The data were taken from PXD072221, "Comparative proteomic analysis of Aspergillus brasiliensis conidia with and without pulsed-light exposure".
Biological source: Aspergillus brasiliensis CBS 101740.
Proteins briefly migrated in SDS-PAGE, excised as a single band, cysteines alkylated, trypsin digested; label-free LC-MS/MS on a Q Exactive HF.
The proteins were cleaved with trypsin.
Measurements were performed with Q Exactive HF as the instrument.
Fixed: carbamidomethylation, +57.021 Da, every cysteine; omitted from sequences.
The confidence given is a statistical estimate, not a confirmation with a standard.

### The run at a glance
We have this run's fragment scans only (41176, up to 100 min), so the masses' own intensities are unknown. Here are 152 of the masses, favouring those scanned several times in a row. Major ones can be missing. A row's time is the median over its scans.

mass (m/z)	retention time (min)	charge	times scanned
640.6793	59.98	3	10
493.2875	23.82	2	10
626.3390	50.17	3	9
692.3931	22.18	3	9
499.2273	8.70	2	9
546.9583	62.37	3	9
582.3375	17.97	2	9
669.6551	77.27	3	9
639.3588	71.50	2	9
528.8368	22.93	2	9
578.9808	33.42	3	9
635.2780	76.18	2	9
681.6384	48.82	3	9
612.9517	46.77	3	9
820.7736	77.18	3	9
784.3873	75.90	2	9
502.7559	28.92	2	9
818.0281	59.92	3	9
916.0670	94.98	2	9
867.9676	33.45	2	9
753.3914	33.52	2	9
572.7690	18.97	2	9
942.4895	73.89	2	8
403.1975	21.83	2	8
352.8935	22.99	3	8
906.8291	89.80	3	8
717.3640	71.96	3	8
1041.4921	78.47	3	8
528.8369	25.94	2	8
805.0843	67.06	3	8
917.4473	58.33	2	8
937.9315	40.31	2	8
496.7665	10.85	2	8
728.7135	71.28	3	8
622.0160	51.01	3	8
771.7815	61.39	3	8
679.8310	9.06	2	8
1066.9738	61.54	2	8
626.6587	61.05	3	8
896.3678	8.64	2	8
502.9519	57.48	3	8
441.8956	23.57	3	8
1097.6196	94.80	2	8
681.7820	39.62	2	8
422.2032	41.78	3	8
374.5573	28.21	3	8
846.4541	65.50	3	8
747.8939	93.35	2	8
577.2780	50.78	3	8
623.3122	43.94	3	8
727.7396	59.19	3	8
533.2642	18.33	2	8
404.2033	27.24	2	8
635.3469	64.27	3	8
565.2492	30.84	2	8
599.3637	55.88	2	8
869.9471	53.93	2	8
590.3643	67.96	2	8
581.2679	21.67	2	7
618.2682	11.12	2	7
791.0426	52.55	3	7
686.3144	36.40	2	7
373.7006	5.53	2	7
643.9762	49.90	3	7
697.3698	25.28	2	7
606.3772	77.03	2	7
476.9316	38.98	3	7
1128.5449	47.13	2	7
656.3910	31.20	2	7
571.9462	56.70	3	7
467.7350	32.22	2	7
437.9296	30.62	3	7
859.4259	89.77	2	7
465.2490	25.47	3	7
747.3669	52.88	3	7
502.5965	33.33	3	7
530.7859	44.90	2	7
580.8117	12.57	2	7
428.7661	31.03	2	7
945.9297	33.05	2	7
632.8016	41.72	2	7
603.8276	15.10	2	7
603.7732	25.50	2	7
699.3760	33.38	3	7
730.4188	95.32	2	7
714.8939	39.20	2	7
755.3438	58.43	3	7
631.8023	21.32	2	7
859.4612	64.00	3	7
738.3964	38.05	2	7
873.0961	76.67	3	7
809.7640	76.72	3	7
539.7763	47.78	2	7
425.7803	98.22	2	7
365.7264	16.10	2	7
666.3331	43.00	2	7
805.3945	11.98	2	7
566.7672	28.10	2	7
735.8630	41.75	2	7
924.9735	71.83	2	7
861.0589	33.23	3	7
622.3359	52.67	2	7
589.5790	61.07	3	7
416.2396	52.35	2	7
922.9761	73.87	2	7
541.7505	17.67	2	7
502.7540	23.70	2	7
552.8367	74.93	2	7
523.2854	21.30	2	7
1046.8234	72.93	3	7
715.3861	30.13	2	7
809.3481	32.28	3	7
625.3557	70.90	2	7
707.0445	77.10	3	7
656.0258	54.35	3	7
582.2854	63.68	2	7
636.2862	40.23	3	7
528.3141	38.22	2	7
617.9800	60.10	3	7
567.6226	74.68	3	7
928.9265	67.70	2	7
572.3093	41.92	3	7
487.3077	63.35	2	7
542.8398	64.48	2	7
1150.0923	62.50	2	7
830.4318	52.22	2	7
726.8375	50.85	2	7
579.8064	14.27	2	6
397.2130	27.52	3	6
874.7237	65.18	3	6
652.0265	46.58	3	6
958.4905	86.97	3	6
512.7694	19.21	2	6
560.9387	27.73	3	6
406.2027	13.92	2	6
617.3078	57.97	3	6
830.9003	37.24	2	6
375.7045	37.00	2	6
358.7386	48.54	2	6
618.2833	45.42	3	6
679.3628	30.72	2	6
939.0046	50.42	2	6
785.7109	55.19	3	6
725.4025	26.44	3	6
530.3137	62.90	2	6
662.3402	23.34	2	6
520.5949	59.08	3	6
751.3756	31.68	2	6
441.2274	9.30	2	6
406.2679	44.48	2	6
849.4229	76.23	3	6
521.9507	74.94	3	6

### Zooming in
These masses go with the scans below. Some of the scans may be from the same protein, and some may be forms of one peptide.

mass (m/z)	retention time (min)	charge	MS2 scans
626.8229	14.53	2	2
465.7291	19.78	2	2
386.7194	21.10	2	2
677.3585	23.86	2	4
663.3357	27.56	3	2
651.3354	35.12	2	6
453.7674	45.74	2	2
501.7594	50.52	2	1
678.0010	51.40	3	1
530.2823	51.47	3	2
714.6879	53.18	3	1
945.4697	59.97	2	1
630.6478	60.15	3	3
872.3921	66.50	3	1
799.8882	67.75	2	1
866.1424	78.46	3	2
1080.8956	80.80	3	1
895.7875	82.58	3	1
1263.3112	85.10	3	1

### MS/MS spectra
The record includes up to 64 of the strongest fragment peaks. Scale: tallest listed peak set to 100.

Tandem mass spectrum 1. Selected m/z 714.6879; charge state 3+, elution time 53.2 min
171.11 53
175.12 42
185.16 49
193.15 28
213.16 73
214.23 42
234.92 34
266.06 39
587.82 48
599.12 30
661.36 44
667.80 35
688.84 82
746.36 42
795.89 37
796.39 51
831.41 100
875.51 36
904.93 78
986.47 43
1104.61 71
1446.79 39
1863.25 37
Interpreted peaks:
mz,ion
175.12,y1 +R
587.82,y10++
688.84,y12++ +SD
746.36,y13++ +D
795.89,y14++ +V
831.41,y15++ +A
904.93,y16++ +F
986.47,y17++ +Y
171.11,b2 +VA
185.16,internal-VL-CO
213.16,internal-VL
796.39,y14++ 13C
Interpretation: VAYFAVDSDSTDDRVVLNR
Probability: 90%

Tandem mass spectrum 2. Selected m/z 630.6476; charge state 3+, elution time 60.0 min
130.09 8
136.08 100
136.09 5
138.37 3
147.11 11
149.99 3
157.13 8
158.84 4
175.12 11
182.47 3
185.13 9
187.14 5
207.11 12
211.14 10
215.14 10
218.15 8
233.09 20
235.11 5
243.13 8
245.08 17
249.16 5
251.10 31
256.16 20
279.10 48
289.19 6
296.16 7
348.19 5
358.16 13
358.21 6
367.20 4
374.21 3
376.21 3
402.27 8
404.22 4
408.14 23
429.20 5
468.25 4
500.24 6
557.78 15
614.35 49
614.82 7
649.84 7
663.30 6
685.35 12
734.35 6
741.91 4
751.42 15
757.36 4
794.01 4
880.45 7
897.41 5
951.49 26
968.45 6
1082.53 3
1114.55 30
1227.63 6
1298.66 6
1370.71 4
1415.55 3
Interpreted peaks:
mz,ion
147.11,y1 +K
218.15,y2 +A
289.19,y3 +A
402.27,y4 +L
614.35,y6 +PD
751.42,y7 +H
376.21,y7++
880.45,y8 +E
951.49,y9 +A
1114.55,y10 +Y
557.78,y10++
1227.63,y11 +L
1298.66,y12 +A
649.84,y12++
685.35,y13++ +A
741.91,y14++ +L
279.10,b2 +YD
408.14,b3 +E
663.30,b6 +LAA
130.09,y1-NH3
251.10,a2
157.13,internal-LA-CO
185.13,internal-LA
207.11,internal-YA-CO
215.14,internal-EL-CO
235.11,internal-YA
243.13,internal-EL
245.08,internal-DE
256.16,internal-LAA
348.19,internal-ALY
358.16,internal-DEL
429.20,internal-DELA
468.25,internal-PDLAA
136.08,Imm-Y
Interpretation: YDELAALYAEHPDLAAK
Probability: 99%

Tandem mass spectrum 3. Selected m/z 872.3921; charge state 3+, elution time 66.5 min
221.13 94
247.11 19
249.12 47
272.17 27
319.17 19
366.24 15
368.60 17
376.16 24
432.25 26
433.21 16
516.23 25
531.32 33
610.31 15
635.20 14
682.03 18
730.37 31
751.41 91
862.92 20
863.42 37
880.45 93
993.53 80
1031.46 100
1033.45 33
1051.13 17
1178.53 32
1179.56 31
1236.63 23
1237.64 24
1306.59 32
Interpreted peaks:
mz,ion
319.17,y3 +SGR
432.25,y4 +L
531.32,y5 +V
751.41,y7 +GY
880.45,y8 +E
993.53,y9 +L
1236.63,y11 +GW
247.11,b2 +VM(ox)
376.16,b3 +E
863.42,y8-NH3
610.31,y11-NH3++
1237.64,y11 13C
Interpretation: VM(ox)EM(ox)LSEHTCEGWLEGYVLSGR
Probability: 90%

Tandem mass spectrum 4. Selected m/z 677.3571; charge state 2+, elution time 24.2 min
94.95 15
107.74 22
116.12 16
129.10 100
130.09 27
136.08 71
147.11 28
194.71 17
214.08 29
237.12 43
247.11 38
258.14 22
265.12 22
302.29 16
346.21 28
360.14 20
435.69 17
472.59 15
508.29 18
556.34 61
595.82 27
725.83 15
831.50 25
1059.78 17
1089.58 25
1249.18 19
Interpreted peaks:
mz,ion
147.11,y1 +K
346.21,y3 +AQ
556.34,y5 +PI
831.50,y7 +FK
1089.58,y9 +EE
595.82,y10++ +T
265.12,b2 +YT
129.10,y1-H2O
130.09,y1-NH3
258.14,y2-NH3
247.11,b2-H2O
237.12,a2
360.14,internal-TEE
136.08,Imm-Y
Interpretation: YTEEFKPIAQK
Probability: 99%

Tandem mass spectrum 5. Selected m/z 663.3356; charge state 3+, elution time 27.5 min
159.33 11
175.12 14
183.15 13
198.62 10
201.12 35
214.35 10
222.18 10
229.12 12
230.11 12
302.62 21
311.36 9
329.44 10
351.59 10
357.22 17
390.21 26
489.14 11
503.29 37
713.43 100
Interpreted peaks:
mz,ion
175.12,y1 +R
390.21,y4 +GGT
503.29,y5 +L
713.43,y7 +PI
357.22,y7++
229.12,b2 +EV
201.12,a2
230.11,internal-TQ
Interpretation: EVTQKTEEDNTPILGGTR
Probability: 90%

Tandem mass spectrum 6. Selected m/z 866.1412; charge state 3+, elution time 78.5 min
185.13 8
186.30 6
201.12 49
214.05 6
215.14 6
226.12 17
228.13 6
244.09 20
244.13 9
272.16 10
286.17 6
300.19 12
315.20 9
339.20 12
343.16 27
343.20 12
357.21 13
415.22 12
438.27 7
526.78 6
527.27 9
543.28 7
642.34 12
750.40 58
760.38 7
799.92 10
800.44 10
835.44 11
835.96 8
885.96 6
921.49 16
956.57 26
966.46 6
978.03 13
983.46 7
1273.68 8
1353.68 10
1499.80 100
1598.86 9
Interpreted peaks:
mz,ion
956.57,y9
1273.68,y12 +STE
1499.80,y14 +PE
750.40,y14++
1598.86,y15 +V
799.92,y15++
835.44,y16++ +A
885.96,y17++ +T
921.49,y18++ +A
978.03,y19++ +I
201.12,b2 +SL
300.19,b3 +V
415.22,b4 +D
543.28,b5 +Q
642.34,b6 +V
185.13,internal-IA
228.13,internal-QV
244.09,internal-DQ
244.13,internal-DK
272.16,internal-TAV
343.16,internal-VDQ
357.21,internal-IATA
Interpretation: SLVDQVIATAVPESTEPDKVSIAVK
Probability: 99%

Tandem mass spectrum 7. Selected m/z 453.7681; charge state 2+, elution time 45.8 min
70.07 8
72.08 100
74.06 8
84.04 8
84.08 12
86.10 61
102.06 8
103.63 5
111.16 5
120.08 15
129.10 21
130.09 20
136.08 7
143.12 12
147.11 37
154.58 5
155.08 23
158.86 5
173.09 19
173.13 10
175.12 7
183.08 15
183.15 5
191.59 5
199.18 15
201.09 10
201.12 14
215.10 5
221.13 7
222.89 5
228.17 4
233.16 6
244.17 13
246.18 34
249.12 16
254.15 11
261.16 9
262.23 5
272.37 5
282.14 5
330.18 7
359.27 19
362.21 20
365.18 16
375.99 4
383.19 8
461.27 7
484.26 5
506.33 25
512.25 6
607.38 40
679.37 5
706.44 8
Interpreted peaks:
mz,ion
147.11,y1 +K
246.18,y2 +V
359.27,y3 +L
506.33,y4 +F
607.38,y5 +T
706.44,y6 +V
201.09,b2 +EA
129.10,y1-H2O
130.09,y1-NH3
228.17,y2-H2O
183.08,b2-H2O
282.14,b3-H2O
383.19,b4-H2O
102.06,a1
173.09,a2
173.13,internal-VT-CO
201.12,internal-VT
221.13,internal-TF-CO
233.16,internal-FL-CO
249.12,internal-TF
261.16,internal-FL
362.21,internal-TFL
461.27,internal-VTFL
72.08,Imm-V
74.06,Imm-T
84.04,Imm-E-H2O
84.08,Imm-K-NH3
86.10,Imm-L/I
120.08,Imm-F
Interpretation: EAVTFLVK
Probability: 99%

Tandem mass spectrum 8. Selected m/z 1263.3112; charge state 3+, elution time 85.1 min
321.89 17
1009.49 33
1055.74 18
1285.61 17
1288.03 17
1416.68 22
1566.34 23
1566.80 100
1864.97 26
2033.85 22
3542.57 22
Interpreted peaks:
mz,ion
1009.49,y8
1566.80,y13
1864.97,y17
1416.68,y26++
Interpretation: SASTPLVGEIGPETYSGYIGAGIPLAYIFAETKEER at M+1
Probability: 60%
Lower-ranked matches: none of these, 40%

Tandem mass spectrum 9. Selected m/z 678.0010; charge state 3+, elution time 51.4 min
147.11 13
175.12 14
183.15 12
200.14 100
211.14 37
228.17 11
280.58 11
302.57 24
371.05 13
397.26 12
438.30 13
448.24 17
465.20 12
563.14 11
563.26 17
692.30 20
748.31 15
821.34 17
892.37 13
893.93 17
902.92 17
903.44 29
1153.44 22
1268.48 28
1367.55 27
Interpreted peaks:
mz,ion
175.12,y1 +R
448.24,y3 +LC
563.26,y4 +D
692.30,y5 +E
821.34,y6 +E
892.37,y7 +A
1268.48,y10 +DCT
1367.55,y11 +V
902.92,y15++
893.93,y15-H2O++
200.14,a2
183.15,internal-IP-CO
211.14,internal-IP
228.17,internal-VK
Interpretation: NIPLVKVDCTAEEDLCR
Probability: 99%

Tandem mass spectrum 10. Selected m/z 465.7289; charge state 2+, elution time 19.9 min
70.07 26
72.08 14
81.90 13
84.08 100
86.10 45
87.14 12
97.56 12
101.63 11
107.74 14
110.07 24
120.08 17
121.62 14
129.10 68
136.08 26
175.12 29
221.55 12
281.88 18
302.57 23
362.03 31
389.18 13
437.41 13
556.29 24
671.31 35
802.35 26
Interpreted peaks:
mz,ion
175.12,y1 +R
556.29,y4 +AYF
671.31,y5 +D
802.35,y6 +M
84.08,Imm-K-NH3
120.08,Imm-F
136.08,Imm-Y
Interpretation: KMDAYFR
Probability: 90%

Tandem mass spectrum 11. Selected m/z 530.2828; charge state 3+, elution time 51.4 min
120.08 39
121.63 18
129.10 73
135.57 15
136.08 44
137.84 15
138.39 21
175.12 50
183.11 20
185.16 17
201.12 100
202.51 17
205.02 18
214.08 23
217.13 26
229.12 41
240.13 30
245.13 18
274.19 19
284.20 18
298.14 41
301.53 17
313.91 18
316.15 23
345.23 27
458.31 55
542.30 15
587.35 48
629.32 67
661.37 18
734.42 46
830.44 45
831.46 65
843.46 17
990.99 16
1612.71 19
Interpreted peaks:
mz,ion
175.12,y1 +R
274.19,y2 +V
345.23,y3 +A
458.31,y4 +L
587.35,y5 +E
734.42,y6 +F
831.46,y7 +P
542.30,b5
629.32,y11-NH3++
240.13,b2-H2O
298.14,b3-NH3
201.12,internal-ID-CO
217.13,internal-PF-CO
229.12,internal-ID
245.13,internal-PF
284.20,internal-LAV
120.08,Imm-F
Interpretation: EKGNIDTPFELAVR
Probability: 99%

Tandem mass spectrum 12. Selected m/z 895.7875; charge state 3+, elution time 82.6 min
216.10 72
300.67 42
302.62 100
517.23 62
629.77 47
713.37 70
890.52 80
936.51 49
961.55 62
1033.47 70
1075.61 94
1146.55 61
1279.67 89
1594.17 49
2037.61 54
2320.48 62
Interpreted peaks:
mz,ion
890.52,y8
961.55,y9 +A
1075.61,y10 +N
1279.67,y12 +GF
1033.47,b9
517.23,b9++
1146.55,b10 +L
Interpretation: IFDKDANDNLLM(ox)GFNASLEVLTTK
Probability: 90%

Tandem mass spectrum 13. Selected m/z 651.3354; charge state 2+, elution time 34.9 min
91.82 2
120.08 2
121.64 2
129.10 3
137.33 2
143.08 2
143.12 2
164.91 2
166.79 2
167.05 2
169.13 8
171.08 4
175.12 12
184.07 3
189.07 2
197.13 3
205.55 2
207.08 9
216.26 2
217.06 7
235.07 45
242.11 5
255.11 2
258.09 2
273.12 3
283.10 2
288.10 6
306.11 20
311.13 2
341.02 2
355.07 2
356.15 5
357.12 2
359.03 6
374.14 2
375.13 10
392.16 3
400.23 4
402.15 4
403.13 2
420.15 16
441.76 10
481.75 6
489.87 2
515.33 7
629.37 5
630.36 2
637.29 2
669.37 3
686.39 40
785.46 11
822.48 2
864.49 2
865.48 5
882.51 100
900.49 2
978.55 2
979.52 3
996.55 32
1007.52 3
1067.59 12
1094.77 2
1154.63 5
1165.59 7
Interpreted peaks:
mz,ion
175.12,y1 +R
515.33,y5
629.37,y6 +N
686.39,y7 +G
785.46,y8 +V
882.51,y9 +P
441.76,y9++
996.55,y10 +N
1067.59,y11 +A
1154.63,y12 +S
235.07,b2 +M(ox)S
306.11,b3 +A
420.15,b4 +N
669.37,y7-NH3
865.48,y9-NH3
979.52,y10-NH3
171.08,b2-CH4SO
217.06,b2-H2O
242.11,b3-CH4SO
288.10,b3-H2O
356.15,b4-CH4SO
402.15,b4-H2O
403.13,b4-NH3
207.08,a2
392.16,a4
169.13,internal-PV-CO
197.13,internal-PV
255.11,internal-SAN-H2O
273.12,internal-SAN
Interpretation: M(ox)SANPVGNGGLLR
Probability: 99%

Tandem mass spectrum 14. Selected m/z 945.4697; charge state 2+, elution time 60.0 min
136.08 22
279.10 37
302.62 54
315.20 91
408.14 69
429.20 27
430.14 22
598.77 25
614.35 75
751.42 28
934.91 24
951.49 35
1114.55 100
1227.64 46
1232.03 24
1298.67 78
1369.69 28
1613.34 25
Same neutral mass as scan 2, in a different charge state and at about the same time. Recurring here: scan 2's b2, b3, y6, y7, y9, y10, y11 and y12.
Interpreted peaks:
mz,ion
614.35,y6
751.42,y7 +H
951.49,y9 +AE
1114.55,y10 +Y
1227.64,y11 +L
1298.67,y12 +A
1369.69,y13 +A
279.10,b2 +YD
408.14,b3 +E
429.20,internal-DELA
136.08,Imm-Y
Interpretation: YDELAALYAEHPDLAAK
Probability: 99%

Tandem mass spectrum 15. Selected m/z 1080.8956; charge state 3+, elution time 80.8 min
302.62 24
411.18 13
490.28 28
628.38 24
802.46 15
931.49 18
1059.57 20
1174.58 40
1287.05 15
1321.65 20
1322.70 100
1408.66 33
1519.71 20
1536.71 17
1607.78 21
Interpreted peaks:
mz,ion
490.28,y4
802.46,y8
931.49,y9 +E
1059.57,y10 +Q
1174.58,y11 +D
1321.65,y12 +F
1607.78,y15 +AQS
628.38,b6
1322.70,b14
1519.71,y14-NH3
Interpretation: VTTVARPLSGPAGDPTLAQSFDQEAAAVLMAR
Probability: 90%

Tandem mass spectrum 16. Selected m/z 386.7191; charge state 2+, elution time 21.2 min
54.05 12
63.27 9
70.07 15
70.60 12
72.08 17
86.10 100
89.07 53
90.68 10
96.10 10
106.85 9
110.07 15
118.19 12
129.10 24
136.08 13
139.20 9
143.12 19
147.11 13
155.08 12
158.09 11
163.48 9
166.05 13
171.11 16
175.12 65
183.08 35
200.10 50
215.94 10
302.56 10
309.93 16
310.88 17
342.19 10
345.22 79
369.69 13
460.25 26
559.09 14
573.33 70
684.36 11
Interpreted peaks:
mz,ion
175.12,y1 +R
345.22,y3 +GL
460.25,y4 +D
573.33,y5 +L
200.10,b2 +AQ
158.09,y1-NH3
342.19,y6-H2O++
183.08,b2-NH3
143.12,internal-GL-CO
171.11,internal-GL
86.10,Imm-L/I
Interpretation: AQLDGLR
Probability: 90%

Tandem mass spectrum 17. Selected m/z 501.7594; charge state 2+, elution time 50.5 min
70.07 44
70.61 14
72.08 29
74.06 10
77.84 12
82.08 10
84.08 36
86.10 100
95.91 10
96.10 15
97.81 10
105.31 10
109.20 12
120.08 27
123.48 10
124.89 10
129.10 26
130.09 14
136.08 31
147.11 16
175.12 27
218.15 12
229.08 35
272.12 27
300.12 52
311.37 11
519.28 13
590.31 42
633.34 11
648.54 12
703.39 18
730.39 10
Interpreted peaks:
mz,ion
147.11,y1 +K
218.15,y2 +A
519.28,y5 +EAT
590.31,y6 +A
229.08,b2 +(ac)-AD
300.12,b3 +A
129.10,y1-H2O
130.09,y1-NH3
272.12,a3
84.08,Imm-K-NH3
86.10,Imm-L/I
Interpretation: (ac)-ADAIAEATAK
Probability: 99%

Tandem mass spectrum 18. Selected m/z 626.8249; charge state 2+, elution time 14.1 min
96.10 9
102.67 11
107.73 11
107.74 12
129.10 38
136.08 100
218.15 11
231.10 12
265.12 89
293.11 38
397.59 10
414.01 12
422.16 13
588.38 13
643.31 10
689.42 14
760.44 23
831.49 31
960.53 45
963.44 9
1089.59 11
Interpreted peaks:
mz,ion
218.15,y2 +AK
588.38,y5 +ELK
689.42,y6 +T
760.44,y7 +A
831.49,y8 +A
960.53,y9 +E
1089.59,y10 +E
293.11,b2 +YE
422.16,b3 +E
129.10,y1-H2O
265.12,a2
231.10,internal-TE
136.08,Imm-Y
Interpretation: YEEAATELKAK
Probability: 99%

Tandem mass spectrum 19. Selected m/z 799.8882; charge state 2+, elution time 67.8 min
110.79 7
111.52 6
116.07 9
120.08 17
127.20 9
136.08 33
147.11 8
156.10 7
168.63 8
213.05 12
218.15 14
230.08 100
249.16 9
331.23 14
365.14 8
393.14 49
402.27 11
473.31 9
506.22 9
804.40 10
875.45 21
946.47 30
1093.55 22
Interpreted peaks:
mz,ion
147.11,y1 +K
218.15,y2 +A
331.23,y3 +I
402.27,y4 +A
473.31,y5 +A
804.40,y8 +TDD
875.45,y9 +A
946.47,y10 +A
1093.55,y11 +F
230.08,b2 +DN
393.14,b3 +Y
506.22,b4 +L
213.05,b2-NH3
365.14,a3
120.08,Imm-F
136.08,Imm-Y
Interpretation: DNYLFAATDDAAIAK
Probability: 99%

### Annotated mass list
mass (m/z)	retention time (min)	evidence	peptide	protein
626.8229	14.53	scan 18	YEEAATELKAK	Protein disulfide-isomerase (A0A1L9UUR7)
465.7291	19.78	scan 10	KMDAYFR	Xylulose 5-phosphate/Fructose 6-phosphate phosphoketolase N-terminal domain-containing protein (A0A1L9U589)
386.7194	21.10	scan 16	AQLDGLR	Clathrin heavy chain (A0A1L9UI58)
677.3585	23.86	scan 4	YTEEFKPIAQK	Protein disulfide-isomerase (A0A1L9UUR7)
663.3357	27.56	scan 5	EVTQKTEEDNTPILGGTR	Clathrin heavy chain (A0A1L9UI58)
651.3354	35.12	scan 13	M(ox)SANPVGNGGLLR	Xylulose 5-phosphate/Fructose 6-phosphate phosphoketolase N-terminal domain-containing protein (A0A1L9U589)
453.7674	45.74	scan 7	EAVTFLVK	dihydrolipoyllysine-residue succinyltransferase (A0A1L9V3A7)
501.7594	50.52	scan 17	(ac)-ADAIAEATAK	glutamine--tRNA ligase (A0A1L9UA31)
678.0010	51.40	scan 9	NIPLVKVDCTAEEDLCR	Protein disulfide-isomerase (A0A1L9UUR7)
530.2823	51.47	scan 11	EKGNIDTPFELAVR	Xylulose 5-phosphate/Fructose 6-phosphate phosphoketolase N-terminal domain-containing protein (A0A1L9U589)
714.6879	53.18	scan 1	VAYFAVDSDSTDDRVVLNR	glutamine--tRNA ligase (A0A1L9UA31)
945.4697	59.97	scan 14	YDELAALYAEHPDLAAK	Protein disulfide-isomerase (A0A1L9UUR7)
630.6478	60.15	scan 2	YDELAALYAEHPDLAAK	Protein disulfide-isomerase (A0A1L9UUR7)
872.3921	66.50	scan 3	VM(ox)EM(ox)LSEHTCEGWLEGYVLSGR	Xylulose 5-phosphate/Fructose 6-phosphate phosphoketolase N-terminal domain-containing protein (A0A1L9U589)
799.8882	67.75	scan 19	DNYLFAATDDAAIAK	Protein disulfide-isomerase (A0A1L9UUR7)
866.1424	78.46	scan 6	SLVDQVIATAVPESTEPDKVSIAVK	Clathrin heavy chain (A0A1L9UI58)
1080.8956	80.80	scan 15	VTTVARPLSGPAGDPTLAQSFDQEAAAVLMAR	Protein transport protein SEC23 (A0A1L9UTT4)
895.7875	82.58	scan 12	IFDKDANDNLLM(ox)GFNASLEVLTTK	Protein transport protein SEC23 (A0A1L9UTT4)
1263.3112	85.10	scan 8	SASTPLVGEIGPETYSGYIGAGIPLAYIFAETKEER at M+1 (uncertain)	Protein disulfide-isomerase (A0A1L9UUR7), if the peptide is right

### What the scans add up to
- Scans 1 and 17: 2 peptides of glutamine--tRNA ligase (ASPBRDRAFT_46616, A0A1L9UA31). These scans cover residues 2-11 and 595-613 of its 625 residues.
- Scans 2, 4, 9, 14, 18 and 19: 5 peptides of Protein disulfide-isomerase (ASPBRDRAFT_191653, A0A1L9UUR7). These scans cover residues 64-91, 177-191, 266-276 and 399-415 of its 515 residues. Scan 8 may belong here too.
- Scans 3, 10, 11 and 13: 4 peptides of Xylulose 5-phosphate/Fructose 6-phosphate phosphoketolase N-terminal domain-containing protein (ASPBRDRAFT_137379, A0A1L9U589). These scans cover residues 32-38, 376-388, 476-497 and 736-749 of its 815 residues.
- Scans 5, 6 and 16: 3 peptides of Clathrin heavy chain (ASPBRDRAFT_75887, A0A1L9UI58). These scans cover residues 974-998, 1119-1125 and 1629-1646 of its 1679 residues.
- Scans 12 and 15: 2 peptides of Protein transport protein SEC23 (ASPBRDRAFT_118387, A0A1L9UTT4). These scans cover residues 390-413 and 499-530 of its 761 residues.